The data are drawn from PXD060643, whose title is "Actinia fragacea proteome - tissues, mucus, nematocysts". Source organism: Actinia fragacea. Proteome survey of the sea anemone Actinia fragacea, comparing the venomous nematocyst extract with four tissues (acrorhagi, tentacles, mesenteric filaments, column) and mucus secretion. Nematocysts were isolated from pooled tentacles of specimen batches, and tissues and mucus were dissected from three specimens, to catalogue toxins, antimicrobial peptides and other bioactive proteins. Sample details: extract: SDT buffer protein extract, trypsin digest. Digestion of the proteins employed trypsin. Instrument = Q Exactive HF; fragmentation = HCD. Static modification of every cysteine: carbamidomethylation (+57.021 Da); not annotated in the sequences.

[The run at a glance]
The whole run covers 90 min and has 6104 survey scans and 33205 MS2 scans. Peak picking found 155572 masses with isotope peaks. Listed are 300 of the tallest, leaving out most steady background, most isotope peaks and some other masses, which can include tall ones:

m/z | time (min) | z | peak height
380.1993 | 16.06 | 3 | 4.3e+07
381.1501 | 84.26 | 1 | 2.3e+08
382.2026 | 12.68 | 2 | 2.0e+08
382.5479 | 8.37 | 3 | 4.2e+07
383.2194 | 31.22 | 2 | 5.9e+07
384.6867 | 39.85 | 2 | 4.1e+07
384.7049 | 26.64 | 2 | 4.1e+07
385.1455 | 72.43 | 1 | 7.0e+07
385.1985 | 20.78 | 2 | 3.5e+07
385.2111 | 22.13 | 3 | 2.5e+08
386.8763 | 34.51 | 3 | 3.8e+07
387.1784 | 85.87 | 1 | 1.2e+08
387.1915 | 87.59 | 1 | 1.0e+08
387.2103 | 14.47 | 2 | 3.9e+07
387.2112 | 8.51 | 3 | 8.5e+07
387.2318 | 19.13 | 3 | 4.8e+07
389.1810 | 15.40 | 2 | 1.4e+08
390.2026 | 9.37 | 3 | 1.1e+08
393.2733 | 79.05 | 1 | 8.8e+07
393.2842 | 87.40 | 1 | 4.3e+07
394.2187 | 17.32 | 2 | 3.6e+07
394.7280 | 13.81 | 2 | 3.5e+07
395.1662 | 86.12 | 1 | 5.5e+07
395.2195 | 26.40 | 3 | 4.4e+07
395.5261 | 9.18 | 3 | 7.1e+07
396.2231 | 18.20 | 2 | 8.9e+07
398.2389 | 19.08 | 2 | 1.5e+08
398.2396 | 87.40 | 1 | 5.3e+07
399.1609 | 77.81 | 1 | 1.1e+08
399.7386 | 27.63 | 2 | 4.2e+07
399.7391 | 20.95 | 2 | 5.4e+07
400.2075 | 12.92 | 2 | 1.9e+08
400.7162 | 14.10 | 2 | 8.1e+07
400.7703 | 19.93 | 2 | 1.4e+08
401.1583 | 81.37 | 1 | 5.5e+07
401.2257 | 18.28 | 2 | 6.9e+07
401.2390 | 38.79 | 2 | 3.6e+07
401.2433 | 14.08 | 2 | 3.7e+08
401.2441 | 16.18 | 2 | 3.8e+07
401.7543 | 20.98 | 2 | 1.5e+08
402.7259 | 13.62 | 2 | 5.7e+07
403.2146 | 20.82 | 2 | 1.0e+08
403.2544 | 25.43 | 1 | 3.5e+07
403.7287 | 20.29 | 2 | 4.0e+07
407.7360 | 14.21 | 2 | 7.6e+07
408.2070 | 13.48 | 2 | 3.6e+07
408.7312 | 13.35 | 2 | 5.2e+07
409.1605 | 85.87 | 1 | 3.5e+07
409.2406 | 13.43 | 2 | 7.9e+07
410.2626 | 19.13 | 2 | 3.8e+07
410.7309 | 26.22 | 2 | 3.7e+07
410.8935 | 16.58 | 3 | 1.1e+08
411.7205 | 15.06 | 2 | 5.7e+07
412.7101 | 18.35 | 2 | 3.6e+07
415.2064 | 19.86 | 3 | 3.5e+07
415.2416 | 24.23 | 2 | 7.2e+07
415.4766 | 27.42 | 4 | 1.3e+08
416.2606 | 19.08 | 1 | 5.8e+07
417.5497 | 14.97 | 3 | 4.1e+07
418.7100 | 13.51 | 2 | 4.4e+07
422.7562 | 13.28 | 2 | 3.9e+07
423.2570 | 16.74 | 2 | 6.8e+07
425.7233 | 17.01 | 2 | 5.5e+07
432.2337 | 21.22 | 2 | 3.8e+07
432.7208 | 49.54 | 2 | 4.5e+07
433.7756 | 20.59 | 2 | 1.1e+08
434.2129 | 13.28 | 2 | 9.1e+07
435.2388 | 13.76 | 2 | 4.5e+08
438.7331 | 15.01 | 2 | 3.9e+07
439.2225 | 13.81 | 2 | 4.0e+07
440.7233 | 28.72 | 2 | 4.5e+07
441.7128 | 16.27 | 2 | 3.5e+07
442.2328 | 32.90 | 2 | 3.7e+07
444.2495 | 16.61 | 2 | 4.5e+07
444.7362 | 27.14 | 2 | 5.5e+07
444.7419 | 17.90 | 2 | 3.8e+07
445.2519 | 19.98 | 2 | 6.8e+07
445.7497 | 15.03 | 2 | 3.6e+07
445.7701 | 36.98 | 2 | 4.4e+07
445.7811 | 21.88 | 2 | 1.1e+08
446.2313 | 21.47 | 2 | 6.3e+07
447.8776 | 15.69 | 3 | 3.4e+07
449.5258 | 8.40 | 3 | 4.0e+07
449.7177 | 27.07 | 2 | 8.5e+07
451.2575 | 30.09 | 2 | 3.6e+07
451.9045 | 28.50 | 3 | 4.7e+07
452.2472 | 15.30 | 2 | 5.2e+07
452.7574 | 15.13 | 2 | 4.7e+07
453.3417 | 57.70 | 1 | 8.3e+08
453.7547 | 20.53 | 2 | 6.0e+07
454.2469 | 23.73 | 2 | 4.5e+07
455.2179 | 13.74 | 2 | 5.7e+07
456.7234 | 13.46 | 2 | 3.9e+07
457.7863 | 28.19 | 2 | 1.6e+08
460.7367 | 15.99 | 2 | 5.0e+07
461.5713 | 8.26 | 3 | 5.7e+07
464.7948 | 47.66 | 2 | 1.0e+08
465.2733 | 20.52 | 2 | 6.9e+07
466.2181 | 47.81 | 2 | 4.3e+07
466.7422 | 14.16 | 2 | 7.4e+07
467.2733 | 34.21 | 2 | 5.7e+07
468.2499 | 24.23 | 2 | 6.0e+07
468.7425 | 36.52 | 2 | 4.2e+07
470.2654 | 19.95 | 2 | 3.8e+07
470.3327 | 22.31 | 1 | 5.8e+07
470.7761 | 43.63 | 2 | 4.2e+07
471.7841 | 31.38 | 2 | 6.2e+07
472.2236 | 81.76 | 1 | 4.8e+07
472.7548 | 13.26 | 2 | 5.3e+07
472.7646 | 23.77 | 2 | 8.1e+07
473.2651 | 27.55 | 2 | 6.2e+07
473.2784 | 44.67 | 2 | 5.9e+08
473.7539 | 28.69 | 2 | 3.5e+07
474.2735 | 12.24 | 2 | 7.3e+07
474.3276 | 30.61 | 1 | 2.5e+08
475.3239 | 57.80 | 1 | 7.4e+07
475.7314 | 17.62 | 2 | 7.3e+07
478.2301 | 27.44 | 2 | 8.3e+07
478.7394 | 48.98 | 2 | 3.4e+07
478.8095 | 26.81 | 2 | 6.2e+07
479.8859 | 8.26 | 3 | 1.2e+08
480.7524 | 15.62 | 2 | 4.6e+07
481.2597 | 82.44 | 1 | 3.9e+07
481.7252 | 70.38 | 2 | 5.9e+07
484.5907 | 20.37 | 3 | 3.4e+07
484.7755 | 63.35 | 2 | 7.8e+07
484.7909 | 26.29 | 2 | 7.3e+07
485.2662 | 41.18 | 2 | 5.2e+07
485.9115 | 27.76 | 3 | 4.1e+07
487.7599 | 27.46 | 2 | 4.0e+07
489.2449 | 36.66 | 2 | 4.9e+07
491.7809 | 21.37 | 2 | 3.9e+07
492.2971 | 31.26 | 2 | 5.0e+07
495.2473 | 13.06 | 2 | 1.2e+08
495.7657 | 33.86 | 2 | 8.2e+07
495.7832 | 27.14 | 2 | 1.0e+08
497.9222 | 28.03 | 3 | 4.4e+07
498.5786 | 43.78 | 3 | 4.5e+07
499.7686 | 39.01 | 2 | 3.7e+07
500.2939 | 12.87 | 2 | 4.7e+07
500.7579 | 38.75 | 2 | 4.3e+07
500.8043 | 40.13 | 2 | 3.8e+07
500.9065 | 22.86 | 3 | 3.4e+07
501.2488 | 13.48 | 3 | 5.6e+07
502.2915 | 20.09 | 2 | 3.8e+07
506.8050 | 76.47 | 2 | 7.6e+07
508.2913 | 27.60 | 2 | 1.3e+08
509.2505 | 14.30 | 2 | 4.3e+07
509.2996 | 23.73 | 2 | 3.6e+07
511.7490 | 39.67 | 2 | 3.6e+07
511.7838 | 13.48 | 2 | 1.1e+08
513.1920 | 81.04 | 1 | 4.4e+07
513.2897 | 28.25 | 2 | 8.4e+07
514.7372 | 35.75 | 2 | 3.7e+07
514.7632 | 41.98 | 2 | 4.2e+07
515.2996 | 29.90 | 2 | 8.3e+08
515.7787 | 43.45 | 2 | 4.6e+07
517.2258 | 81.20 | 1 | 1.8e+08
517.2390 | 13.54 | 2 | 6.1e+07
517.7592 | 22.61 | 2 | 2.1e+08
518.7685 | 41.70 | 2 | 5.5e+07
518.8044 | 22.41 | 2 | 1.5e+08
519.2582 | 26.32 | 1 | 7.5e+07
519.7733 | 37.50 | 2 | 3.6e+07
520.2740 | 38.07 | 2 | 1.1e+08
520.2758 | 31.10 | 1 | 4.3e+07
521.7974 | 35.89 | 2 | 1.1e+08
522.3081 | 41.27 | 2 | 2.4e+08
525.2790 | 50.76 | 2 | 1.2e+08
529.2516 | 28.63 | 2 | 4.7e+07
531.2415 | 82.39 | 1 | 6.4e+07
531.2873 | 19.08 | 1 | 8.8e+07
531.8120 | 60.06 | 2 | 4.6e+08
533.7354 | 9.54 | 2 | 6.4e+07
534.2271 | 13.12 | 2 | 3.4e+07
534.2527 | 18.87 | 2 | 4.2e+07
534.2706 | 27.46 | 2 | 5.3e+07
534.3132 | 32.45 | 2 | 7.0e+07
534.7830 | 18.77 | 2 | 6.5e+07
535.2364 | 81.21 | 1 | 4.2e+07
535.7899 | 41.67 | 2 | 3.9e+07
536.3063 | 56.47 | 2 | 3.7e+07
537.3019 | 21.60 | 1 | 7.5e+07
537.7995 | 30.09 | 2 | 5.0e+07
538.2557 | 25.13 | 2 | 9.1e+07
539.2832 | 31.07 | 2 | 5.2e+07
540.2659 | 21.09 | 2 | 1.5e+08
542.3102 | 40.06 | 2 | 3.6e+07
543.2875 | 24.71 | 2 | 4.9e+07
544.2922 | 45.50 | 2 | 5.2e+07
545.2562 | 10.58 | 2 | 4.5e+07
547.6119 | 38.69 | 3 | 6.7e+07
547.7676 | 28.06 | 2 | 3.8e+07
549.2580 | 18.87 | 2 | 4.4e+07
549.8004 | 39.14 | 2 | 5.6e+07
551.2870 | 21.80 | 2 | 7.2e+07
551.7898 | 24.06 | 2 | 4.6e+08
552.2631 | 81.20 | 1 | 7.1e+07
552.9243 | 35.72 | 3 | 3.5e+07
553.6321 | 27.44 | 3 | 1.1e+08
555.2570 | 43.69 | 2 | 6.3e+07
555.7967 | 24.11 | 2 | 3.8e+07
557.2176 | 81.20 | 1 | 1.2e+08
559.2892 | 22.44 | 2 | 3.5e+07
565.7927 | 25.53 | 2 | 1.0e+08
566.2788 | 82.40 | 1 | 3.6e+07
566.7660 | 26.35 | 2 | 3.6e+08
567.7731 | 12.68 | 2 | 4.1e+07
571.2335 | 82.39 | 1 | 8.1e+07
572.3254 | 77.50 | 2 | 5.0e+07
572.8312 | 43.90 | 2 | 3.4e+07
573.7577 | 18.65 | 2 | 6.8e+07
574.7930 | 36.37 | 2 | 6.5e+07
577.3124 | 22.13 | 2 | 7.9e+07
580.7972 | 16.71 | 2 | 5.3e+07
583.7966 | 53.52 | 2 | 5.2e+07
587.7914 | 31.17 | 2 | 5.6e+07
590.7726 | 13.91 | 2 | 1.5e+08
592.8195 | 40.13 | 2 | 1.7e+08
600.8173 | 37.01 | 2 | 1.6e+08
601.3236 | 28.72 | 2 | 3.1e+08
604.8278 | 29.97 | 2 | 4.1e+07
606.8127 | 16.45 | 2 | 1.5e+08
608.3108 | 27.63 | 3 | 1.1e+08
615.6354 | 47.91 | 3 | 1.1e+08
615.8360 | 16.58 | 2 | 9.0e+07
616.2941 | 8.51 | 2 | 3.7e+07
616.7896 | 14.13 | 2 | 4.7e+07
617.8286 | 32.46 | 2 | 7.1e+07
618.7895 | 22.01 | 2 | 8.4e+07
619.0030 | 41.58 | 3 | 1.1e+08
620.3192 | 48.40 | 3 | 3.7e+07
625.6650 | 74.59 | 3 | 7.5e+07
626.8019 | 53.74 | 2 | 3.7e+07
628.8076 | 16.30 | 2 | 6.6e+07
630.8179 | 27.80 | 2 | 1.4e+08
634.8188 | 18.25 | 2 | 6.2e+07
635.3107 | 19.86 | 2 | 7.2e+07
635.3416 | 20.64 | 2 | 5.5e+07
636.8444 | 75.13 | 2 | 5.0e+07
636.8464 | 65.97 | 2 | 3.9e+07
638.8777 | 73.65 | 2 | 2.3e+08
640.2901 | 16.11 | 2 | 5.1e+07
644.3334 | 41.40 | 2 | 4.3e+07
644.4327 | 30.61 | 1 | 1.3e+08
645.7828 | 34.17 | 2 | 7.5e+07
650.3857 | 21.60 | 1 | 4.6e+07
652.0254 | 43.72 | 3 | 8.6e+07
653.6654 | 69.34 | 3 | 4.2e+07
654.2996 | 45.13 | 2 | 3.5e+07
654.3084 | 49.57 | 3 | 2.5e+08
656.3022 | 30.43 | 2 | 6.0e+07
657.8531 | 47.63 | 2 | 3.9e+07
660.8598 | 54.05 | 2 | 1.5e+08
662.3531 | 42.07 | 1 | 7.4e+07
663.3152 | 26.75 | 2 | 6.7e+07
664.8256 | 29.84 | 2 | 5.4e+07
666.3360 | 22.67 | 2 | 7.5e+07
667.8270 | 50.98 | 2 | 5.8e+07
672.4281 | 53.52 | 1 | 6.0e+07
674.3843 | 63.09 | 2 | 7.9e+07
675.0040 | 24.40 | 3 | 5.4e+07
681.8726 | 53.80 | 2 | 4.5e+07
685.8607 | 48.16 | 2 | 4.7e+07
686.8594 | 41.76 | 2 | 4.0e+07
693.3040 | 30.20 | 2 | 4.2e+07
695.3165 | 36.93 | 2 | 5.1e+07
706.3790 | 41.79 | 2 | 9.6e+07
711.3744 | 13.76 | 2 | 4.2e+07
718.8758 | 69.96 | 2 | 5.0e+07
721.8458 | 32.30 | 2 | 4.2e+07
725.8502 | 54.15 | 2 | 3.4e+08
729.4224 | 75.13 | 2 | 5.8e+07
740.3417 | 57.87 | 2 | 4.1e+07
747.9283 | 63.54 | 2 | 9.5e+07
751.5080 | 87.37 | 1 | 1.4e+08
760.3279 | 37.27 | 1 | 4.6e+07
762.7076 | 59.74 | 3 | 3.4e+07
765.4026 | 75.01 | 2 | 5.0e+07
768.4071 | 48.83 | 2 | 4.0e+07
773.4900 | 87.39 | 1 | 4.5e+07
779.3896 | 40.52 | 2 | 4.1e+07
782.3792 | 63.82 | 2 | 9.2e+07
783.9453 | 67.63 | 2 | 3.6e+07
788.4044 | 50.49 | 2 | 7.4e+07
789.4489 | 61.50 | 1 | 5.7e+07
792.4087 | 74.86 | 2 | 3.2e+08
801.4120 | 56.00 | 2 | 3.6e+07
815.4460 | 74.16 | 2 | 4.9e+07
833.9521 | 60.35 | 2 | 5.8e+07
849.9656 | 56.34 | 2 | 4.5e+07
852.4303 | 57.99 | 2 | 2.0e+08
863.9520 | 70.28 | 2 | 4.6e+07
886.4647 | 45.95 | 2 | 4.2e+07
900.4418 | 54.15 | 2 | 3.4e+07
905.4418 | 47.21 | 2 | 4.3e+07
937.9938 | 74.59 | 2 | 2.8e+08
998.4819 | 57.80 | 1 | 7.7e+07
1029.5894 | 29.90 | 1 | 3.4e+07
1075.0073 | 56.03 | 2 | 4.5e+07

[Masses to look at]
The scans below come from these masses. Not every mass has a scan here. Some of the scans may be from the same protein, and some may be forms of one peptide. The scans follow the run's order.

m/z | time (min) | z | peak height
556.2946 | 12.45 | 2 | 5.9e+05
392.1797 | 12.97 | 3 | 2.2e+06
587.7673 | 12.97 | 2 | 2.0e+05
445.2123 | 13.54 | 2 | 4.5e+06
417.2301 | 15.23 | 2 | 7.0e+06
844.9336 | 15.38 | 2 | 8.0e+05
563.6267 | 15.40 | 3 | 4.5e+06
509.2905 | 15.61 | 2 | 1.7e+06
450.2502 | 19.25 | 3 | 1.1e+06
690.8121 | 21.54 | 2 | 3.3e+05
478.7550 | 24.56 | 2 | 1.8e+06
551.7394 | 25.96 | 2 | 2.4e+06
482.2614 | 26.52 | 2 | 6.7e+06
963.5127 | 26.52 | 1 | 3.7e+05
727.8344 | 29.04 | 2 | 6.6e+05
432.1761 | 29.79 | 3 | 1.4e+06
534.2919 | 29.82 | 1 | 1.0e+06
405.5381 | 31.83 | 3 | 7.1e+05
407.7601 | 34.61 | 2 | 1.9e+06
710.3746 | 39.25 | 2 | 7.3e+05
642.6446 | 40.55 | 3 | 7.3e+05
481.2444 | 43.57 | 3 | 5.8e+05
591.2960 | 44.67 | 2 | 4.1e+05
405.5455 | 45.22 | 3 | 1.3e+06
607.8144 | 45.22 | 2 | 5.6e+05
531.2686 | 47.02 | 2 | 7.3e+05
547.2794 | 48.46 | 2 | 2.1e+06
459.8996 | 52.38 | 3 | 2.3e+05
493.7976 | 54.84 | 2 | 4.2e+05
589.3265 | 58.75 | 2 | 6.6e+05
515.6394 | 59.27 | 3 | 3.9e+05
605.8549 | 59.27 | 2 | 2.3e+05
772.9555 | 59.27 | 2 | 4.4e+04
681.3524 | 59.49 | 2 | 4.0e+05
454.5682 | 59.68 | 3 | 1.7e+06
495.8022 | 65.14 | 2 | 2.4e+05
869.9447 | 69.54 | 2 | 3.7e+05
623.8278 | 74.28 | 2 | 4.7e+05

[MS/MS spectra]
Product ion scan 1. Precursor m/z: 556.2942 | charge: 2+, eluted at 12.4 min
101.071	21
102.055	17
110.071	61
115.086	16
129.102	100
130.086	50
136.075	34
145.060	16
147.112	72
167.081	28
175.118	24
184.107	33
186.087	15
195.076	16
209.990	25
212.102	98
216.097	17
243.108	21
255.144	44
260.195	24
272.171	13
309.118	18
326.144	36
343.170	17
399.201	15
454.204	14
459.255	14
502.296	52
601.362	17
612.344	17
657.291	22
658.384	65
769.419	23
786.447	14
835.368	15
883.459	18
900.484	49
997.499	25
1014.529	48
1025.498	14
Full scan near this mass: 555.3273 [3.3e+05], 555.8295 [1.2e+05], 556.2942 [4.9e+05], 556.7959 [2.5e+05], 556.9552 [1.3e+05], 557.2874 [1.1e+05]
Matched peaks: 147.112 is y1, 260.195 is y2, 502.296 is y4, 601.362 is y5, 658.384 is y6, 786.447 is y7, 900.484 is y8, 1014.529 is y9, 212.102 is b2, 326.144 is b3, 454.204 is b4, 129.102 is y1-H2O, 130.086 is y1-NH3, 769.419 is y7-NH3, 883.459 is y8-NH3, 997.499 is y9-NH3, 195.076 is b2-NH3, 309.118 is b3-NH3, 835.368 is b8-NH3, 184.107 is a2, 186.087 is internal QG, 243.108 is internal NQ, 101.071 is immonium Q
Best candidate: PNNQGVNQLK
Chance of being right: 0.99
Other candidates: n/a
Protein: Ribosomal protein L15 (LOC116306391, A0A6P8J417, Actinia tenebrosa)

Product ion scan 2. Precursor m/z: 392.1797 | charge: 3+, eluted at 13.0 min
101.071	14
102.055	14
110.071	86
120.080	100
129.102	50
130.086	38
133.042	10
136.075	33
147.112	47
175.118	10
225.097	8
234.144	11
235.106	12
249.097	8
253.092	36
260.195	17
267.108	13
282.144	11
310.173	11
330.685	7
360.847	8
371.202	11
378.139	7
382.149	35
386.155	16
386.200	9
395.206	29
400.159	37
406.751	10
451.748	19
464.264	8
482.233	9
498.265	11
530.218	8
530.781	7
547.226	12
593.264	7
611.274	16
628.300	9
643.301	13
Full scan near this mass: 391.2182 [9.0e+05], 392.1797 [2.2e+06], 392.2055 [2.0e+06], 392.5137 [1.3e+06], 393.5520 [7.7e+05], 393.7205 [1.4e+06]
Matched peaks: 147.112 is y1, 234.144 is y2, 371.202 is y3, 628.300 is y5, 253.092 is b2, 400.159 is b3, 547.226 is b4, 129.102 is y1-H2O, 130.086 is y1-NH3, 482.233 is y4-H2O, 611.274 is y5-NH3, 382.149 is b3-H2O, 225.097 is a2, 249.097 is internal EH-H2O, 267.108 is internal EH, 101.071 is immonium Q, 102.055 is immonium E, 110.071 is immonium H, 120.080 is immonium F
Best candidate: HDFFQEHSK
Chance of being right: 0.99
Other candidates: n/a
Protein: mRNA (guanine-N(7))-methyltransferase (LOC116289651, A0A6P8HIP5, Actinia tenebrosa)

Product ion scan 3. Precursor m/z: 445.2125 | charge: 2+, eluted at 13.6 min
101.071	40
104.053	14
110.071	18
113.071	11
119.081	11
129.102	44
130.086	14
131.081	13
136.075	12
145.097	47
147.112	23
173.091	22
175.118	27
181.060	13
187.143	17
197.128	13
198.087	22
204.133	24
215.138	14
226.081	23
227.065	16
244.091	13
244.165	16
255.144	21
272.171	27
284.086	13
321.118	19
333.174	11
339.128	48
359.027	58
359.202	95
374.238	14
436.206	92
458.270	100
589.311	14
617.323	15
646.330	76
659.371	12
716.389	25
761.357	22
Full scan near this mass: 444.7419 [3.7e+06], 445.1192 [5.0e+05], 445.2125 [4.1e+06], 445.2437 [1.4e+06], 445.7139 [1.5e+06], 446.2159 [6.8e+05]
Matched peaks: 175.118 is y1, 272.171 is y2, 359.202 is y3, 458.270 is y4, 589.311 is y5, 646.330 is y6, 761.357 is y7, 244.091 is b2, 255.144 is y2-NH3, 226.081 is b2-H2O, 227.065 is b2-NH3, 284.086 is b3-NH3, 101.071 is a1, 436.206 is parent-H2O(2+), 104.053 is immonium M
Best candidate: QDGMVSPR
Chance of being right: 0.99
Other candidates: n/a
Protein: Ropporin-1-like protein (LOC116307209, A0A6P8J159, Actinia tenebrosa)

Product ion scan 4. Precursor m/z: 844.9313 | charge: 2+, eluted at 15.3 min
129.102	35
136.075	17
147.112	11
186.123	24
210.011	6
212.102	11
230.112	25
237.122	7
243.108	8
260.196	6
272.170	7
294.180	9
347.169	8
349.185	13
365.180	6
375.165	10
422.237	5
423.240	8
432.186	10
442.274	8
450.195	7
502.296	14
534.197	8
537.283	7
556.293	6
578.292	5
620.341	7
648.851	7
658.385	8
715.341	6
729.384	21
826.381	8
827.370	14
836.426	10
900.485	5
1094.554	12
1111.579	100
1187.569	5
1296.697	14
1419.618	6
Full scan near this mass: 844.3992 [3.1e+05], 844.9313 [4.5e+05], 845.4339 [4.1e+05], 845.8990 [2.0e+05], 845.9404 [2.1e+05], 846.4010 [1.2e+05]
Relative to scan 1, the neutral mass is about 577.27 Da heavier. Shared peaks include scan 1's y1, y2, y4, y6 and y8.
Matched peaks: 147.112 is y1, 260.196 is y2, 502.296 is y4, 658.385 is y6, 900.485 is y8, 1111.579 is y10, 556.293 is y10(2+), 620.341 is y11(2+), 1296.697 is y12, 648.851 is y12(2+), 230.112 is b3, 450.195 is b5, 578.292 is b6, 1187.569 is b12, 715.341 is b14(2+), 129.102 is y1-H2O, 1094.554 is y10-NH3, 212.102 is b3-H2O, 375.165 is b4-H2O, 432.186 is b5-H2O, 836.426 is parent-NH3(2+), 186.123 is internal GK, 243.108 is internal NQ, 349.185 is internal YGK, 136.075 is immonium Y
Best candidate: GATYGKPNNQGVNQLK
Chance of being right: 0.90
Other candidates: n/a
Protein: Ribosomal protein L15 (LOC116306391, A0A6P8J417, Actinia tenebrosa)

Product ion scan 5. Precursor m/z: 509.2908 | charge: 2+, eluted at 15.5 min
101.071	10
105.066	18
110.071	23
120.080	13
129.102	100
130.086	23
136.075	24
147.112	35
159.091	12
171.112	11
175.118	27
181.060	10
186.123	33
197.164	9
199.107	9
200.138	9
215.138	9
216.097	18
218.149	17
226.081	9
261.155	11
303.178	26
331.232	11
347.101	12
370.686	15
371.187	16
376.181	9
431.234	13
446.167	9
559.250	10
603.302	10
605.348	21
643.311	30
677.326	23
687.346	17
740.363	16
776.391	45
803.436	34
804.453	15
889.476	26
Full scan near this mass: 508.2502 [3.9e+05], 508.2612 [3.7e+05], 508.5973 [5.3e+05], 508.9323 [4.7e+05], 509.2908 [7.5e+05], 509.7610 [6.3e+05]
Matched peaks: 147.112 is y1, 218.149 is y2, 331.232 is y3, 677.326 is y6, 776.391 is y7, 889.476 is y8, 687.346 is b6, 129.102 is y1-H2O, 130.086 is y1-NH3, 200.138 is y2-H2O, 347.101 is internal CAD, 446.167 is internal VCAD
Best candidate: KLVCADIAK
Chance of being right: 0.99
Other candidates: n/a
Protein: mRNA (guanine-N(7))-methyltransferase (LOC116289651, A0A6P8HIP5, Actinia tenebrosa)

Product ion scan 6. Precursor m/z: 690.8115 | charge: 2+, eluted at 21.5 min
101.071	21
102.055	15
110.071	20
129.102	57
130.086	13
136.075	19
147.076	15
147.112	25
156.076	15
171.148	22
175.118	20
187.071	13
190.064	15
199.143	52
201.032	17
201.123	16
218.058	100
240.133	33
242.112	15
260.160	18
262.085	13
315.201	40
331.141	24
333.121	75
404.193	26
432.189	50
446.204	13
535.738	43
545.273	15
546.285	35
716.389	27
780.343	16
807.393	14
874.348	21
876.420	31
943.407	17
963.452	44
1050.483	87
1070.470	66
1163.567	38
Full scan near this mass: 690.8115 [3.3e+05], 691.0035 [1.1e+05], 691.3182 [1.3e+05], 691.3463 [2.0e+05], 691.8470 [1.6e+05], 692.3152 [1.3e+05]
Matched peaks: 147.112 is y1, 315.201 is y3, 546.285 is y6, 716.389 is y8, 876.420 is y9, 963.452 is y10, 1050.483 is y11, 1163.567 is y12, 218.058 is b2, 331.141 is b3, 129.102 is y1-H2O, 130.086 is y1-NH3, 201.123 is y2-NH3, 190.064 is a2, 242.112 is internal GSP
Best candidate: GCLSSCGISGSPAK
Chance of being right: 0.99
Other candidates: n/a
Protein: Uncharacterized protein C20orf194-like (LOC116304552, A0A6P8IVM1, Actinia tenebrosa)

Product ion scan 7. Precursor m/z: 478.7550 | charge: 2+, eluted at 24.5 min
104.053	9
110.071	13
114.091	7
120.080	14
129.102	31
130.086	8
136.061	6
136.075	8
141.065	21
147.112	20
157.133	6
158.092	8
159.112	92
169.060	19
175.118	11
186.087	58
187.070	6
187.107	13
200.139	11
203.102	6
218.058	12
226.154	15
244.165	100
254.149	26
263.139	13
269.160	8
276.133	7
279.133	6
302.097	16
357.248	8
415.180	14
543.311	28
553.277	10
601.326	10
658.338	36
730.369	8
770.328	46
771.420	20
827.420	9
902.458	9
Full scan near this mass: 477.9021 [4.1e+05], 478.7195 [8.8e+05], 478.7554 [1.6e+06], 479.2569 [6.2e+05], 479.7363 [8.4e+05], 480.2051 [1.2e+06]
Matched peaks: 147.112 is y1, 244.165 is y2, 357.248 is y3, 543.311 is y5, 658.338 is y6, 771.420 is y7, 186.087 is b2, 129.102 is y1-H2O, 130.086 is y1-NH3, 226.154 is y2-H2O, 169.060 is b2-NH3, 158.092 is a2, 302.097 is internal DGE, 415.180 is internal IDGE
Best candidate: ANIDGEIPK
Chance of being right: 0.99
Other candidates: n/a
Protein: Ropporin-1-like protein (LOC116307209, A0A6P8J159, Actinia tenebrosa)

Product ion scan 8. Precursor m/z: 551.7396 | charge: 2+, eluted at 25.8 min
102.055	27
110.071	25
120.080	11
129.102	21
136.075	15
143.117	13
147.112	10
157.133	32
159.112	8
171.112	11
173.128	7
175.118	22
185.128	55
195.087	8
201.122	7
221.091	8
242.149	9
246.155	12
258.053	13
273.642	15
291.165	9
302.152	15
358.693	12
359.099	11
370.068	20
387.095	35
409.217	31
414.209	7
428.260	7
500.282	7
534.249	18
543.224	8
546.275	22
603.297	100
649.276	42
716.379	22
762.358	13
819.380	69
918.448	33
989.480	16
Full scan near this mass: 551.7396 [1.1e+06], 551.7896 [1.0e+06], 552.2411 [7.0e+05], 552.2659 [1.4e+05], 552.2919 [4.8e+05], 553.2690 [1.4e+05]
Matched peaks: 175.118 is y1, 246.155 is y2, 409.217 is y3, 546.275 is y4, 273.642 is y4(2+), 603.297 is y5, 302.152 is y5(2+), 716.379 is y6, 358.693 is y6(2+), 258.053 is b2, 387.095 is b3, 414.209 is y7-H2O(2+), 370.068 is b3-NH3, 359.099 is a3, 543.224 is parent-NH3(2+), 143.117 is internal IG-CO, 171.112 is internal IG, 195.087 is internal GH, 102.055 is immonium E, 110.071 is immonium H, 136.075 is immonium Y
Best candidate: CN[-17.0265]EIGHYAR
Chance of being right: 0.75
Other candidates: n/a
Protein: Cellular nucleic acid-binding protein-like (LOC116305876, A0A6P8IX35, Actinia tenebrosa), if the peptide is right

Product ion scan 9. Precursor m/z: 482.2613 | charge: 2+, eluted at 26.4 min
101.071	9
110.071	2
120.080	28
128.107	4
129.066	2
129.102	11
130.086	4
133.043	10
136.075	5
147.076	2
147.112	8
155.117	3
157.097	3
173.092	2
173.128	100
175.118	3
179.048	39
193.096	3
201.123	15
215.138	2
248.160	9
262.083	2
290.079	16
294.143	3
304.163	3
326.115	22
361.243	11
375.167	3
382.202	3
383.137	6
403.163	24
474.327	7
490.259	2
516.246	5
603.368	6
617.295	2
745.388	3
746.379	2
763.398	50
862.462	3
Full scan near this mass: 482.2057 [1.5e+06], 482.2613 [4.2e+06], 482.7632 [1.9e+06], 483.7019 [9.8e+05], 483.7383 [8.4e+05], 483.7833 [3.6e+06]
Matched peaks: 147.112 is y1, 248.160 is y2, 361.243 is y3, 474.327 is y4, 603.368 is y5, 763.398 is y6, 382.202 is y6(2+), 862.462 is y7, 201.123 is b2, 129.102 is y1-H2O, 130.086 is y1-NH3, 745.388 is y6-H2O, 173.128 is a2, 215.138 is internal LT, 262.083 is internal CE-CO, 290.079 is internal CE, 403.163 is internal CEI, 516.246 is internal CEIL, 133.043 is immonium C(cam)
Best candidate: TVCEILTK
Chance of being right: 0.99
Other candidates: n/a
Protein: Ropporin-1-like protein (LOC116307209, A0A6P8J159, Actinia tenebrosa)

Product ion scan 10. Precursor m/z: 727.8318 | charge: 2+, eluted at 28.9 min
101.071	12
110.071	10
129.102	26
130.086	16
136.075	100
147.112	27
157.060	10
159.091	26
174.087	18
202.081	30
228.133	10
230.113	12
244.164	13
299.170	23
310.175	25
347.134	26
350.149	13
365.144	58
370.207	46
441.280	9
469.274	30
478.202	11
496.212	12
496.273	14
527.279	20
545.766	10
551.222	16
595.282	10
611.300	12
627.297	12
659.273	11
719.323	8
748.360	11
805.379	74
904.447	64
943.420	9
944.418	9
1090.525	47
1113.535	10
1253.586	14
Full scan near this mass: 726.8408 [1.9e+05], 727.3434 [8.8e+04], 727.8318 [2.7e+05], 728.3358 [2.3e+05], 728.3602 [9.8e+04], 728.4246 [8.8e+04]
Matched peaks: 147.112 is y1, 310.175 is y2, 496.273 is y4, 611.300 is y5, 748.360 is y6, 805.379 is y7, 904.447 is y8, 1090.525 is y9, 545.766 is y9(2+), 1253.586 is y10, 627.297 is y10(2+), 202.081 is b2, 365.144 is b3, 551.222 is b4, 129.102 is y1-H2O, 130.086 is y1-NH3, 347.134 is b3-H2O, 174.087 is a2, 719.323 is parent-NH3(2+), 350.149 is internal YW, 110.071 is immonium H, 136.075 is immonium Y, 159.091 is immonium W
Best candidate: NSYWVGHDSVYK
Chance of being right: 0.90
Other candidates: n/a
Protein: Ribosomal protein L15 (LOC116306391, A0A6P8J417, Actinia tenebrosa)

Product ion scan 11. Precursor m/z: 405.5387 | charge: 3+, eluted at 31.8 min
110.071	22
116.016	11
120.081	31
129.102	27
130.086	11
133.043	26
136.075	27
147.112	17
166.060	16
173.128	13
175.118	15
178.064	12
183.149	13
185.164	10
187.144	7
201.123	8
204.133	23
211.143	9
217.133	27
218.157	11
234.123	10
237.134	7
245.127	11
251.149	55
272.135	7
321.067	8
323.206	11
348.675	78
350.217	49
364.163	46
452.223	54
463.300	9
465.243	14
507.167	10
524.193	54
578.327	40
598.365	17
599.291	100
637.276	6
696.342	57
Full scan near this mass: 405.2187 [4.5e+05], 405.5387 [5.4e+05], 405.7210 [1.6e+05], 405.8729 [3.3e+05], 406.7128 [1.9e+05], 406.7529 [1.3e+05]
Matched peaks: 147.112 is y1, 204.133 is y2, 364.163 is y3, 524.193 is y4, 637.276 is y5, 251.149 is b2, 350.217 is b3, 463.300 is b4, 578.327 is b5, 129.102 is y1-H2O, 130.086 is y1-NH3, 507.167 is y4-NH3, 465.243 is internal HVLD, 110.071 is immonium H, 133.043 is immonium C(cam)
Best candidate: IHVLDLCCGK
Chance of being right: 0.99
Other candidates: n/a
Protein: mRNA (guanine-N(7))-methyltransferase (LOC116289651, A0A6P8HIP5, Actinia tenebrosa)

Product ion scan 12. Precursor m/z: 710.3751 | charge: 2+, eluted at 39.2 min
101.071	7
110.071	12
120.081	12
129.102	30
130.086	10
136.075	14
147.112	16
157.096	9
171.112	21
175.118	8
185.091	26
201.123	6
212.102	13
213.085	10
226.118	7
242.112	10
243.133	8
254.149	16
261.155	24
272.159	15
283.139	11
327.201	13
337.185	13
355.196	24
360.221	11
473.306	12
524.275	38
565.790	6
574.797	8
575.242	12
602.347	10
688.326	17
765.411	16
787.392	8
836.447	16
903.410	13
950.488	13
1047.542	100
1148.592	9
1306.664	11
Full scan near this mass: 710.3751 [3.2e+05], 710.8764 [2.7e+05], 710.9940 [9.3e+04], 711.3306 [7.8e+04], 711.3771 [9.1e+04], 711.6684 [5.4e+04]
Matched peaks: 147.112 is y1, 261.155 is y2, 360.221 is y3, 473.306 is y4, 602.347 is y5, 765.411 is y6, 836.447 is y7, 950.488 is y8, 1047.542 is y9, 524.275 is y9(2+), 1148.592 is y10, 574.797 is y10(2+), 1306.664 is y12, 171.112 is b2, 272.159 is b3, 129.102 is y1-H2O, 130.086 is y1-NH3, 565.790 is y10-H2O(2+), 254.149 is b3-H2O, 355.196 is b4-H2O, 212.102 is internal PN, 243.133 is internal EL, 283.139 is internal PNA, 327.201 is internal LVN, 575.242 is internal PNAYE, 688.326 is internal PNAYEL, 136.075 is immonium Y
Best candidate: IGTTPNAYELVNK
Chance of being right: 0.99
Other candidates: n/a
Protein: mRNA (guanine-N(7))-methyltransferase (LOC116289651, A0A6P8HIP5, Actinia tenebrosa)

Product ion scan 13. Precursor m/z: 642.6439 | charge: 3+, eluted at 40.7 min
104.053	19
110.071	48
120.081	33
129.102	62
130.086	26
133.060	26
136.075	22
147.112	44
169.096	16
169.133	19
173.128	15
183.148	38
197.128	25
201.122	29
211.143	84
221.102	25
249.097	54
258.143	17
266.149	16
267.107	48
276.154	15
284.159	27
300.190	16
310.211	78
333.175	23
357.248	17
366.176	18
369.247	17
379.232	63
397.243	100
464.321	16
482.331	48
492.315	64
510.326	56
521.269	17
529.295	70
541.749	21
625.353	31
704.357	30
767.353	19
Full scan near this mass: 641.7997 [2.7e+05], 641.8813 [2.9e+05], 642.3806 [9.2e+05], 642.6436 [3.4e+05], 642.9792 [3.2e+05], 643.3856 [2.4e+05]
Matched peaks: 147.112 is y1, 276.154 is y2, 767.353 is y6, 267.107 is b2, 366.176 is b3, 129.102 is y1-H2O, 130.086 is y1-NH3, 258.143 is y2-H2O, 249.097 is b2-H2O, 110.071 is immonium H, 136.075 is immonium Y
Best candidate: EHVN[+0.9840]TVIDHLNYDVEK
Chance of being right: 0.75
Other candidates: n/a
Protein: Ropporin-1-like protein (LOC116307209, A0A6P8J159, Actinia tenebrosa), if the peptide is right

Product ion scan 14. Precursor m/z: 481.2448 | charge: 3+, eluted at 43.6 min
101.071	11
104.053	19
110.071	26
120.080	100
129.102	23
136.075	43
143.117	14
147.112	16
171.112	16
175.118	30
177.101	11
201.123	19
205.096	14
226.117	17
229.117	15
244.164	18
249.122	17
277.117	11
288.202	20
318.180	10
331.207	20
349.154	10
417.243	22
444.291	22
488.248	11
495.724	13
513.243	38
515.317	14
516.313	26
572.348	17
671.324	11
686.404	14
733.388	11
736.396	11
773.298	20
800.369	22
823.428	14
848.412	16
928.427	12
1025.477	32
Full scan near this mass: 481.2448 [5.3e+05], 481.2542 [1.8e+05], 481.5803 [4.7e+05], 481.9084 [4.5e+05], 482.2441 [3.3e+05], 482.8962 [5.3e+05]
Matched peaks: 175.118 is y1, 671.324 is y5, 800.369 is y6, 928.427 is y7, 1025.477 is y8, 513.243 is y8(2+), 171.112 is b2, 318.180 is b3, 417.243 is b4, 143.117 is a2, 177.101 is internal GF-CO, 201.123 is internal DI-CO, 205.096 is internal GF, 226.117 is internal PQ, 229.117 is internal DI, 101.071 is immonium Q, 104.053 is immonium M, 110.071 is immonium H, 120.080 is immonium F
Best candidate: IGFVPQEDIMHR
Chance of being right: 0.99
Other candidates: n/a
Protein: ABC transporter G family member 28-like (LOC116307862, A0A6P8J271, Actinia tenebrosa)

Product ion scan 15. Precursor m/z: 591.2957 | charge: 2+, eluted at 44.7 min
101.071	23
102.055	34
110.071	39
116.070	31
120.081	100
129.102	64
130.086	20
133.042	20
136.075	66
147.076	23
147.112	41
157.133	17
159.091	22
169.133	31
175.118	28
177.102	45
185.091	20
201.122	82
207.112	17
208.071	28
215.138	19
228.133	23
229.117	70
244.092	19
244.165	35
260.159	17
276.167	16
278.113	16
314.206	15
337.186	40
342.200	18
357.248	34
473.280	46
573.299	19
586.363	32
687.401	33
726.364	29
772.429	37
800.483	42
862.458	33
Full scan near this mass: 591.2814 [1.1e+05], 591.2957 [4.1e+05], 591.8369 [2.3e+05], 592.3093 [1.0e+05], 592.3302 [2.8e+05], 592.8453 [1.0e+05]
Matched peaks: 147.112 is y1, 357.248 is y3, 862.458 is y7, 129.102 is y1-H2O, 130.086 is y1-NH3, 177.102 is a2, 102.055 is immonium E, 120.081 is immonium F, 136.075 is immonium Y
Best candidate: GFDNYVEPLK
Chance of being right: 0.45
Other candidates: VELFGNYDPK (0.10)
The evidence is split between these peptides.
Protein: Nuclear transcription factor Y subunit beta (LOC116297775, A0A6P8HZX6, Actinia tenebrosa), if the peptide is right

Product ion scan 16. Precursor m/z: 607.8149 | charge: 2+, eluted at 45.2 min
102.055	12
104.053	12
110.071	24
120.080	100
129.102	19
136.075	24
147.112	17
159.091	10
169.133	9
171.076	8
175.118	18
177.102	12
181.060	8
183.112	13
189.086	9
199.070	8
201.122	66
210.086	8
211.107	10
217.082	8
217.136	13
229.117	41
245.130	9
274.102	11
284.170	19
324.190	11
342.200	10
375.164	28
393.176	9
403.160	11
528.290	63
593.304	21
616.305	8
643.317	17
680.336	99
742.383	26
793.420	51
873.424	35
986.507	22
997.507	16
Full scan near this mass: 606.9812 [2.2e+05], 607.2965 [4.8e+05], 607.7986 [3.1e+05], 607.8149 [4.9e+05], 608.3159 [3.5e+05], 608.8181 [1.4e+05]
Matched peaks: 147.112 is y1, 284.170 is y2, 528.290 is y4, 643.317 is y5, 742.383 is y6, 873.424 is y7, 986.507 is y8, 229.117 is b2, 342.200 is b3, 129.102 is y1-H2O, 211.107 is b2-H2O, 324.190 is b3-H2O, 102.055 is a1, 201.122 is a2, 217.136 is internal IM-CO, 245.130 is internal IM, 104.053 is immonium M, 110.071 is immonium H, 120.080 is immonium F
Best candidate: EVIMVDPFHK
Chance of being right: 0.99
Other candidates: n/a
Protein: Ribosomal protein L15 (LOC116306391, A0A6P8J417, Actinia tenebrosa)

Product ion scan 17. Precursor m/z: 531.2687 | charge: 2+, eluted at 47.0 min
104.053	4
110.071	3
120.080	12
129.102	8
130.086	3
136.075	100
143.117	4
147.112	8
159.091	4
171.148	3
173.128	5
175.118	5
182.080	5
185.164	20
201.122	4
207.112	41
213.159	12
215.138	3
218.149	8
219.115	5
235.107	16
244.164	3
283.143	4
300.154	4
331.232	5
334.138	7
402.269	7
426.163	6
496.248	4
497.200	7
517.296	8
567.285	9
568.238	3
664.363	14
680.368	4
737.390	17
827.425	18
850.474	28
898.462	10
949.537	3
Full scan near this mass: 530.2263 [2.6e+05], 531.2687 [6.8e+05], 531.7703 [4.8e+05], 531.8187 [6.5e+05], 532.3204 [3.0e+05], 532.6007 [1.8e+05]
Matched peaks: 147.112 is y1, 218.149 is y2, 331.232 is y3, 402.269 is y4, 517.296 is y5, 664.363 is y6, 827.425 is y7, 898.462 is y8, 235.107 is b2, 129.102 is y1-H2O, 130.086 is y1-NH3, 201.122 is y2-NH3, 207.112 is a2, 300.154 is internal DAL, 334.138 is internal FDA, 426.163 is internal YFD, 497.200 is internal AYFD, 120.080 is immonium F, 136.075 is immonium Y
Best candidate: YAYFDALAK
Chance of being right: 0.99
Other candidates: n/a
Protein: Ropporin-1-like protein (LOC116307209, A0A6P8J159, Actinia tenebrosa)

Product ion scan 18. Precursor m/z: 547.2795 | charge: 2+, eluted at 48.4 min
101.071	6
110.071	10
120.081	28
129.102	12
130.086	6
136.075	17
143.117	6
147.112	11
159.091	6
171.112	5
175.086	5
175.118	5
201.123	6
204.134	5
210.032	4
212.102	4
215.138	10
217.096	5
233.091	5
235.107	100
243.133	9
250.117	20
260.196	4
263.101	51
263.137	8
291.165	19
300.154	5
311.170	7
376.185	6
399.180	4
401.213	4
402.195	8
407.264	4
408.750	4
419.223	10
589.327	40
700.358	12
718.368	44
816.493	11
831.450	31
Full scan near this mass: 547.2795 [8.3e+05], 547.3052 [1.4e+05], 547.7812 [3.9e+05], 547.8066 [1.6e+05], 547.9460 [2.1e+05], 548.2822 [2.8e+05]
Matched peaks: 147.112 is y1, 204.134 is y2, 291.165 is y3, 419.223 is y4, 589.327 is y6, 718.368 is y7, 831.450 is y8, 263.101 is b2, 376.185 is b3, 129.102 is y1-H2O, 130.086 is y1-NH3, 401.213 is y4-H2O, 402.195 is y4-NH3, 700.358 is y7-H2O, 235.107 is a2, 143.117 is internal GL-CO, 171.112 is internal GL, 215.138 is internal LE-CO, 243.133 is internal LE, 300.154 is internal LEG, 101.071 is immonium Q, 120.081 is immonium F
Best candidate: DFLEGLQSGK
Chance of being right: 0.99
Other candidates: n/a
Protein: mRNA (guanine-N(7))-methyltransferase (LOC116289651, A0A6P8HIP5, Actinia tenebrosa)

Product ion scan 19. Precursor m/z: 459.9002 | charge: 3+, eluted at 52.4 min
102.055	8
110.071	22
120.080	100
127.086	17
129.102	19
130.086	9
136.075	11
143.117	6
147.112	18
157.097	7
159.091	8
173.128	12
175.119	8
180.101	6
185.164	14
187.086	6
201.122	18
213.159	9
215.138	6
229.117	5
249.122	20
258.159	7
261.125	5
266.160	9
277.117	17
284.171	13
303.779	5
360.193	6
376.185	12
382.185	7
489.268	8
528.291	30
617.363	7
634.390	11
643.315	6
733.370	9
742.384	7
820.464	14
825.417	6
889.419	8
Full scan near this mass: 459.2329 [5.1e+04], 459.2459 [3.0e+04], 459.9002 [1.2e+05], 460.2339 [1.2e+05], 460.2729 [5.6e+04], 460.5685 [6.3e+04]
Against scan 16, the neutral mass is about 163.06 Da heavier. Shared peaks include that scan's y1, y2, y4, y5 and y6.
Matched peaks: 147.112 is y1, 284.171 is y2, 528.291 is y4, 643.315 is y5, 742.384 is y6, 889.419 is y7, 277.117 is b2, 376.185 is b3, 489.268 is b4, 129.102 is y1-H2O, 130.086 is y1-NH3, 266.160 is y2-H2O, 825.417 is y7-CH4SO, 249.122 is a2, 185.164 is internal VI-CO, 201.122 is internal EV-CO, 213.159 is internal VI, 229.117 is internal EV, 261.125 is internal IM[+15.9949], 360.193 is internal VIM[+15.9949], 382.185 is internal PFH, 102.055 is immonium E, 110.071 is immonium H, 120.080 is immonium F
Best candidate: FEVIM[+15.9949]VDPFHK
Chance of being right: 0.99
Other candidates: n/a
Protein: Ribosomal protein L15 (LOC116306391, A0A6P8J417, Actinia tenebrosa)

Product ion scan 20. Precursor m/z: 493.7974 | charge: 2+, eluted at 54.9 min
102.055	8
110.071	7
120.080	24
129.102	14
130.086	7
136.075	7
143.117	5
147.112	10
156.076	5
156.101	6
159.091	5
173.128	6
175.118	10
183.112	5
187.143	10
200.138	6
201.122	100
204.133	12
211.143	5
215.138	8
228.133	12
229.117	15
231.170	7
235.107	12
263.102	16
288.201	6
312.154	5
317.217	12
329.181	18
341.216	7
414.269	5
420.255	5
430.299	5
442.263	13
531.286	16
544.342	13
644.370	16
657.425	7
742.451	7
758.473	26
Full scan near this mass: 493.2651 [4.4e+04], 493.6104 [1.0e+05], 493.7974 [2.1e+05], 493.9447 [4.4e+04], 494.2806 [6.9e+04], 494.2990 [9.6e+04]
Matched peaks: 147.112 is y1, 204.133 is y2, 317.217 is y3, 430.299 is y4, 544.342 is y5, 657.425 is y6, 758.473 is y7, 229.117 is b2, 129.102 is y1-H2O, 130.086 is y1-NH3, 312.154 is b3-H2O, 201.122 is a2, 187.143 is internal IT-CO, 200.138 is internal LN-CO, 215.138 is internal IT, 228.133 is internal LN, 329.181 is internal TLN, 341.216 is internal LNI, 442.263 is internal ITLN
Best candidate: DITLNIIGK
Chance of being right: 0.99
Other candidates: n/a
Protein: Uncharacterized protein LOC116300680 isoform X1 (LOC116300680, A0A6P8IFD1, Actinia tenebrosa)

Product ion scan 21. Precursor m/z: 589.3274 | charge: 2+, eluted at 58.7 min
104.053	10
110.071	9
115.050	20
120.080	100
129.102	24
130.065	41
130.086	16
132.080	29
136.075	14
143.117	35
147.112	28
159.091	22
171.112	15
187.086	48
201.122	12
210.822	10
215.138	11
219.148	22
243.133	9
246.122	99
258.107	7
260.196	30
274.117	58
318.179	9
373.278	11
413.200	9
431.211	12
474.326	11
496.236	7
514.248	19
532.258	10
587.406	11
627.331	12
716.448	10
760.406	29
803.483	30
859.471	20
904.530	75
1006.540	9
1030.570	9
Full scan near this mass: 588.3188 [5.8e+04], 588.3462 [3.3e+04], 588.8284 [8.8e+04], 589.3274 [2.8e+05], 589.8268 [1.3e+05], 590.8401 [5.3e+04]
Matched peaks: 147.112 is y1, 260.196 is y2, 373.278 is y3, 474.326 is y4, 587.406 is y5, 716.448 is y6, 803.483 is y7, 904.530 is y8, 274.117 is b2, 129.102 is y1-H2O, 130.086 is y1-NH3, 246.122 is a2, 215.138 is internal LT, 243.133 is internal EL, 431.211 is internal TSEL, 159.091 is immonium W
Best candidate: SWTSELTILK
Chance of being right: 0.99
Other candidates: n/a
Protein: Uncharacterized protein LOC116300680 isoform X1 (LOC116300680, A0A6P8IFD1, Actinia tenebrosa)

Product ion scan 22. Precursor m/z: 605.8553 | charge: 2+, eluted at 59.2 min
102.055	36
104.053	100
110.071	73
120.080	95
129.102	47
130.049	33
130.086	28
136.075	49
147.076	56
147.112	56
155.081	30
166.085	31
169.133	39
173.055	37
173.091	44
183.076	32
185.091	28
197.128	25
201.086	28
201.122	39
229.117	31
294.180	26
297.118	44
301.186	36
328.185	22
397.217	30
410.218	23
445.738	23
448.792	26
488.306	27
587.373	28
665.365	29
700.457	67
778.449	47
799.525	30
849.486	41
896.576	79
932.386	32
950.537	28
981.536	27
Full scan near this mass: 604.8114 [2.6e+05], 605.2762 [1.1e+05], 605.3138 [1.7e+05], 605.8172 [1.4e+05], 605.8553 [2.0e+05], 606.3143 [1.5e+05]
Matched peaks: 147.112 is y1, 488.306 is y4, 587.373 is y5, 700.457 is y6, 799.525 is y7, 896.576 is y8, 448.792 is y8(2+), 201.086 is b2, 129.102 is y1-H2O, 130.086 is y1-NH3, 183.076 is b2-H2O, 297.118 is b3-H2O, 102.055 is a1, 173.091 is a2, 328.185 is internal LVD
Best candidate: EANPVLVDLIK
Chance of being right: 0.99
Other candidates: n/a
Protein: Glycine-rich RNA-binding protein 10-like (LOC116292892, A0A6P8HU01, Actinia tenebrosa)

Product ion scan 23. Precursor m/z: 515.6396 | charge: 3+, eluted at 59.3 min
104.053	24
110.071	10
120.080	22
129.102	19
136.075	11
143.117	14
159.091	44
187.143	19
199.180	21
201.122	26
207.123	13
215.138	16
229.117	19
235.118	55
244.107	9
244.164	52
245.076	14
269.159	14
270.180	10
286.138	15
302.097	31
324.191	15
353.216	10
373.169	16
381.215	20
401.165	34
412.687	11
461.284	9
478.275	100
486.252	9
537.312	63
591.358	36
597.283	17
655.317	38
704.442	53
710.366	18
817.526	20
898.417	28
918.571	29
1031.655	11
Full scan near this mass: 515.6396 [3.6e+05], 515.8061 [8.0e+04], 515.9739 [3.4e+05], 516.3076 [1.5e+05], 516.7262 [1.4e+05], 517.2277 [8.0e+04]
Matched peaks: 244.164 is y2, 478.275 is y4, 591.358 is y5, 704.442 is y6, 817.526 is y7, 918.571 is y8, 1031.655 is y9, 229.117 is b2, 129.102 is y1-H2O, 710.366 is b7-H2O, 201.122 is a2, 270.180 is internal GVI, 286.138 is internal EGV, 302.097 is internal DEG, 401.165 is internal DEGV, 461.284 is internal IIPH, 110.071 is immonium H
Best candidate: IDEGVITIIIPHPK
Chance of being right: 0.99
Other candidates: n/a
Protein: Uncharacterized protein LOC116300680 isoform X1 (LOC116300680, A0A6P8IFD1, Actinia tenebrosa)

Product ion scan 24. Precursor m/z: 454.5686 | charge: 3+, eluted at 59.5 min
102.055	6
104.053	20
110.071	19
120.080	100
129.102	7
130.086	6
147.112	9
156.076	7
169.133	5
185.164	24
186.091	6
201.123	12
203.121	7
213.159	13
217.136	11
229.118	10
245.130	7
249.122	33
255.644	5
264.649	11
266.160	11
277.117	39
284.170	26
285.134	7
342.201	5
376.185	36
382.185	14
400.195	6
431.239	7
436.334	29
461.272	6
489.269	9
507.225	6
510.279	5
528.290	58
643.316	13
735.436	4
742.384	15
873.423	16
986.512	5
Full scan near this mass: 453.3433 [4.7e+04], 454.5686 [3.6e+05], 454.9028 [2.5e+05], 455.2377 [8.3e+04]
Against scan 19, this peptide measures about 15.99 Da lighter. The peaks in common include scan 19's b2, b3, b4, y1, y2, y4, y5 and y6. Shifted by that mass: that scan's y7 to 873.423.
Matched peaks: 147.112 is y1, 284.170 is y2, 431.239 is y3, 528.290 is y4, 264.649 is y4(2+), 643.316 is y5, 742.384 is y6, 873.423 is y7, 986.512 is y8, 277.117 is b2, 376.185 is b3, 489.269 is b4, 129.102 is y1-H2O, 130.086 is y1-NH3, 266.160 is y2-H2O, 510.279 is y4-H2O, 249.122 is a2, 461.272 is a4, 185.164 is internal VI-CO, 201.123 is internal EV-CO, 213.159 is internal VI, 217.136 is internal IM-CO, 229.118 is internal EV, 245.130 is internal IM, 285.134 is internal FH, 342.201 is internal EVI, 382.185 is internal PFH, 102.055 is immonium E, 104.053 is immonium M, 110.071 is immonium H, 120.080 is immonium F
Best candidate: FEVIMVDPFHK
Chance of being right: 0.99
Other candidates: n/a
Protein: Ribosomal protein L15 (LOC116306391, A0A6P8J417, Actinia tenebrosa)

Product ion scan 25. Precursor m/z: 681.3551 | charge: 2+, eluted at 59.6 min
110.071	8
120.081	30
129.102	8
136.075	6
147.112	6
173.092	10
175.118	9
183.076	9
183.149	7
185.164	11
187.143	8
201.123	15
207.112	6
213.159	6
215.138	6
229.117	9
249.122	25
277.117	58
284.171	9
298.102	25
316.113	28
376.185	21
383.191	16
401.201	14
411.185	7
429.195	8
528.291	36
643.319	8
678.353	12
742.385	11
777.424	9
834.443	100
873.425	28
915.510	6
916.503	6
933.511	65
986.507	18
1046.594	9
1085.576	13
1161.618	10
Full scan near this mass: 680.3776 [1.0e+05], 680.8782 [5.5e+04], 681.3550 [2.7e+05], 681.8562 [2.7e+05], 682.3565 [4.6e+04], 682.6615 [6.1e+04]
Same neutral mass as scan 24, at another charge and at about the same time. Shared peaks include scan 24's b3, y1, y2, y4, y5, y6, y7 and y8.
Matched peaks: 147.112 is y1, 284.171 is y2, 528.291 is y4, 643.319 is y5, 742.385 is y6, 873.425 is y7, 986.507 is y8, 1085.576 is y9, 277.117 is b2, 376.185 is b3, 129.102 is y1-H2O, 249.122 is a2, 110.071 is immonium H, 120.081 is immonium F
Best candidate: FEVIMVDPFHK
Chance of being right: 0.90
Other candidates: n/a
Protein: Ribosomal protein L15 (LOC116306391, A0A6P8J417, Actinia tenebrosa)

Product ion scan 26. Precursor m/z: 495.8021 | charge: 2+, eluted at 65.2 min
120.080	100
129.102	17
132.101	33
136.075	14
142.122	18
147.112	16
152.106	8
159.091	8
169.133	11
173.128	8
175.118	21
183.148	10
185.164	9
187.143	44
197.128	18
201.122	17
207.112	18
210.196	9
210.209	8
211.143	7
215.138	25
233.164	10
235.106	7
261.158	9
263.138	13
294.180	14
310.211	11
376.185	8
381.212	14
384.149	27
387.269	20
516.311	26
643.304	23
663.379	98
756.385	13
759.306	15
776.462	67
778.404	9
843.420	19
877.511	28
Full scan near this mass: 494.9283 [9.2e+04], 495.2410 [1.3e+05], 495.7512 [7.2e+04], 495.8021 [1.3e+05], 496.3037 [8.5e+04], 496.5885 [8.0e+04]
Matched peaks: 175.118 is y1, 387.269 is y3, 516.311 is y4, 663.379 is y5, 776.462 is y6, 877.511 is y7, 215.138 is b2, 197.128 is b2-H2O, 310.211 is b3-H2O, 187.143 is a2, 233.164 is internal IF-CO, 261.158 is internal IF, 376.185 is internal FEV, 120.080 is immonium F
Best candidate: LTIFEVLR
Chance of being right: 0.99
Other candidates: n/a
Protein: ABC transporter G family member 28-like (LOC116307862, A0A6P8J271, Actinia tenebrosa)

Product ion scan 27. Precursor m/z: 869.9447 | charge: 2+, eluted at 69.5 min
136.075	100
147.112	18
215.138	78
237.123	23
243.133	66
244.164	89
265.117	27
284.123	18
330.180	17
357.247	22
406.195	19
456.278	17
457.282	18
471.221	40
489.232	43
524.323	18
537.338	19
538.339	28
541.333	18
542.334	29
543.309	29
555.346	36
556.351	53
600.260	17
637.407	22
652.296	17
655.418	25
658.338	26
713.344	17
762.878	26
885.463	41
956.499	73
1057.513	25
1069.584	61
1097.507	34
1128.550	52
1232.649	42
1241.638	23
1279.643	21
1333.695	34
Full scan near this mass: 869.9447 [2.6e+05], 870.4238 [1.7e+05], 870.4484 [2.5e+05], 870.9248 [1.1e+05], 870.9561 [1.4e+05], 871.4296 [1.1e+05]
Relative to scan 7, the neutral mass is about 782.38 Da heavier. The peaks in common include scan 7's y1, y2, y3, y5 and y6.
Matched peaks: 147.112 is y1, 244.164 is y2, 357.247 is y3, 543.309 is y5, 658.338 is y6, 885.463 is y8, 956.499 is y9, 1069.584 is y10, 1232.649 is y11, 1333.695 is y12, 243.133 is b2, 406.195 is b3, 489.232 is b4-H2O, 652.296 is b5-H2O, 215.138 is a2, 237.123 is internal YT-CO, 265.117 is internal YT, 136.075 is immonium Y
Best candidate: ELYTYLANIDGEIPK
Chance of being right: 0.99
Other candidates: n/a
Protein: Ropporin-1-like protein (LOC116307209, A0A6P8J159, Actinia tenebrosa)

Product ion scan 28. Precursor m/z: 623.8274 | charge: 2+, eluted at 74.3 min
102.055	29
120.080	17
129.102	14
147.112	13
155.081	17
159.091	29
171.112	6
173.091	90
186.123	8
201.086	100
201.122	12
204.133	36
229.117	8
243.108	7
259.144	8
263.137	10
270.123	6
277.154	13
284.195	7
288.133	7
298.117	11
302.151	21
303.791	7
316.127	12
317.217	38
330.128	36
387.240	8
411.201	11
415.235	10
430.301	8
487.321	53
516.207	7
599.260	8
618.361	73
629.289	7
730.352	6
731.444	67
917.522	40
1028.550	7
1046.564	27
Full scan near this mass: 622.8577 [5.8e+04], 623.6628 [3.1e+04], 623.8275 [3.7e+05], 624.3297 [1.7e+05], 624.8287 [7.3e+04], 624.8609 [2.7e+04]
Matched peaks: 147.112 is y1, 204.133 is y2, 317.217 is y3, 430.301 is y4, 487.321 is y5, 618.361 is y6, 731.444 is y7, 917.522 is y8, 1046.564 is y9, 201.086 is b2, 330.128 is b3, 516.207 is b4, 629.289 is b5, 129.102 is y1-H2O, 186.123 is y2-H2O, 1028.550 is y9-H2O, 173.091 is a2, 171.112 is internal GL, 284.195 is internal GLL, 288.133 is internal EW-CO, 298.117 is internal EW-H2O, 302.151 is internal LMG, 316.127 is internal EW, 415.235 is internal LMGL, 102.055 is immonium E, 159.091 is immonium W
Best candidate: AEEWLMGLLGK
Chance of being right: 0.99
Other candidates: n/a
Protein: Uncharacterized protein LOC116300680 isoform X1 (LOC116300680, A0A6P8IFD1, Actinia tenebrosa)

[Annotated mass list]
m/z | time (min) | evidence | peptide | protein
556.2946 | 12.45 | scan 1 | PNNQGVNQLK | Ribosomal protein L15 (A0A6P8J417)
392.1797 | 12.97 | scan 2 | HDFFQEHSK | mRNA (guanine-N(7))-methyltransferase (A0A6P8HIP5)
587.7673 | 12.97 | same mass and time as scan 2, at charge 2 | HDFFQEHSK | mRNA (guanine-N(7))-methyltransferase (A0A6P8HIP5)
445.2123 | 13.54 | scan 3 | QDGMVSPR | Ropporin-1-like protein (A0A6P8J159)
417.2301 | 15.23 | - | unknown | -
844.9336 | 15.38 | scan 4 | GATYGKPNNQGVNQLK | Ribosomal protein L15 (A0A6P8J417)
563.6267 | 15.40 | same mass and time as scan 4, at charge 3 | GATYGKPNNQGVNQLK | Ribosomal protein L15 (A0A6P8J417)
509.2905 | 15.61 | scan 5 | KLVCADIAK | mRNA (guanine-N(7))-methyltransferase (A0A6P8HIP5)
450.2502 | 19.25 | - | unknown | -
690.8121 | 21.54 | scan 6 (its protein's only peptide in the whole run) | GCLSSCGISGSPAK | Uncharacterized protein C20orf194-like (A0A6P8IVM1) (rests on one peptide)
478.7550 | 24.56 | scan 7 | ANIDGEIPK | Ropporin-1-like protein (A0A6P8J159)
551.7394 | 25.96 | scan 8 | CN[-17.0265]EIGHYAR (uncertain) | Cellular nucleic acid-binding protein-like (A0A6P8IX35), if the peptide is right
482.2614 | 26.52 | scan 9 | TVCEILTK | Ropporin-1-like protein (A0A6P8J159)
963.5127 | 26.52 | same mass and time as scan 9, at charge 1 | TVCEILTK | Ropporin-1-like protein (A0A6P8J159)
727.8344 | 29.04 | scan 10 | NSYWVGHDSVYK | Ribosomal protein L15 (A0A6P8J417)
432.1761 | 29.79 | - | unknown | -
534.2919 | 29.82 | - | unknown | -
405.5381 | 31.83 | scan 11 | IHVLDLCCGK | mRNA (guanine-N(7))-methyltransferase (A0A6P8HIP5)
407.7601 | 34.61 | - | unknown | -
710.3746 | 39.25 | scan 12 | IGTTPNAYELVNK | mRNA (guanine-N(7))-methyltransferase (A0A6P8HIP5)
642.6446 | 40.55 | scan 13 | EHVN[+0.9840]TVIDHLNYDVEK (uncertain) | Ropporin-1-like protein (A0A6P8J159), if the peptide is right
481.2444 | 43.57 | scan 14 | IGFVPQEDIMHR | ABC transporter G family member 28-like (A0A6P8J271)
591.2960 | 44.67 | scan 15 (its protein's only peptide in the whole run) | GFDNYVEPLK (only a guess) | Nuclear transcription factor Y subunit beta (A0A6P8HZX6), if the peptide is right (rests on one peptide)
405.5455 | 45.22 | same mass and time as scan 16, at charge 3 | EVIMVDPFHK | Ribosomal protein L15 (A0A6P8J417)
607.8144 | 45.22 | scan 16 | EVIMVDPFHK | Ribosomal protein L15 (A0A6P8J417)
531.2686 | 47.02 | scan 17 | YAYFDALAK | Ropporin-1-like protein (A0A6P8J159)
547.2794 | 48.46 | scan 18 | DFLEGLQSGK | mRNA (guanine-N(7))-methyltransferase (A0A6P8HIP5)
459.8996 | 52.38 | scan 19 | FEVIM[+15.9949]VDPFHK | Ribosomal protein L15 (A0A6P8J417)
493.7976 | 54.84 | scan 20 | DITLNIIGK | Uncharacterized protein LOC116300680 isoform X1 (A0A6P8IFD1)
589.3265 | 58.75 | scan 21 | SWTSELTILK | Uncharacterized protein LOC116300680 isoform X1 (A0A6P8IFD1)
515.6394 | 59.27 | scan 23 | IDEGVITIIIPHPK | Uncharacterized protein LOC116300680 isoform X1 (A0A6P8IFD1)
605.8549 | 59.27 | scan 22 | EANPVLVDLIK | Glycine-rich RNA-binding protein 10-like (A0A6P8HU01)
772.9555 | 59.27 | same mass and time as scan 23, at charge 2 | IDEGVITIIIPHPK | Uncharacterized protein LOC116300680 isoform X1 (A0A6P8IFD1)
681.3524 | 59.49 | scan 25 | FEVIMVDPFHK | Ribosomal protein L15 (A0A6P8J417)
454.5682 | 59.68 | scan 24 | FEVIMVDPFHK | Ribosomal protein L15 (A0A6P8J417)
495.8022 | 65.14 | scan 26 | LTIFEVLR | ABC transporter G family member 28-like (A0A6P8J271)
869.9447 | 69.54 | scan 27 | ELYTYLANIDGEIPK | Ropporin-1-like protein (A0A6P8J159)
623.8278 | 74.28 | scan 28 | AEEWLMGLLGK | Uncharacterized protein LOC116300680 isoform X1 (A0A6P8IFD1)

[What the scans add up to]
- Scans 1, 4, 10, 16, 19, 24 and 25: 5 peptides of Ribosomal protein L15 (LOC116306391, A0A6P8J417, Actinia tenebrosa). These scans cover residues 110-125, 149-160 and 162-172 of its 236 residues.
- Scans 2, 5, 11, 12 and 18: 5 peptides of mRNA (guanine-N(7))-methyltransferase (LOC116289651, A0A6P8HIP5, Actinia tenebrosa). These scans cover residues 128-137, 151-159, 248-260, 329-337 and 374-383 of its 548 residues.
- Scans 3, 7, 9, 17 and 27: 5 peptides of Ropporin-1-like protein (LOC116307209, A0A6P8J159, Actinia tenebrosa). These scans cover residues 44-52, 147-154, 170-184 and 201-208 of its 222 residues. Scan 13 may belong here too.
- Scans 14 and 26: 2 peptides of ABC transporter G family member 28-like (LOC116307862, A0A6P8J271, Actinia tenebrosa). These scans cover residues 371-382 and 384-391 of its 870 residues.
- Scans 20, 21, 23 and 28: 4 peptides of Uncharacterized protein LOC116300680 isoform X1 (LOC116300680, A0A6P8IFD1, Actinia tenebrosa). These scans cover residues 467-477, 2122-2131, 3897-3910 and 4767-4775 of its 4885 residues.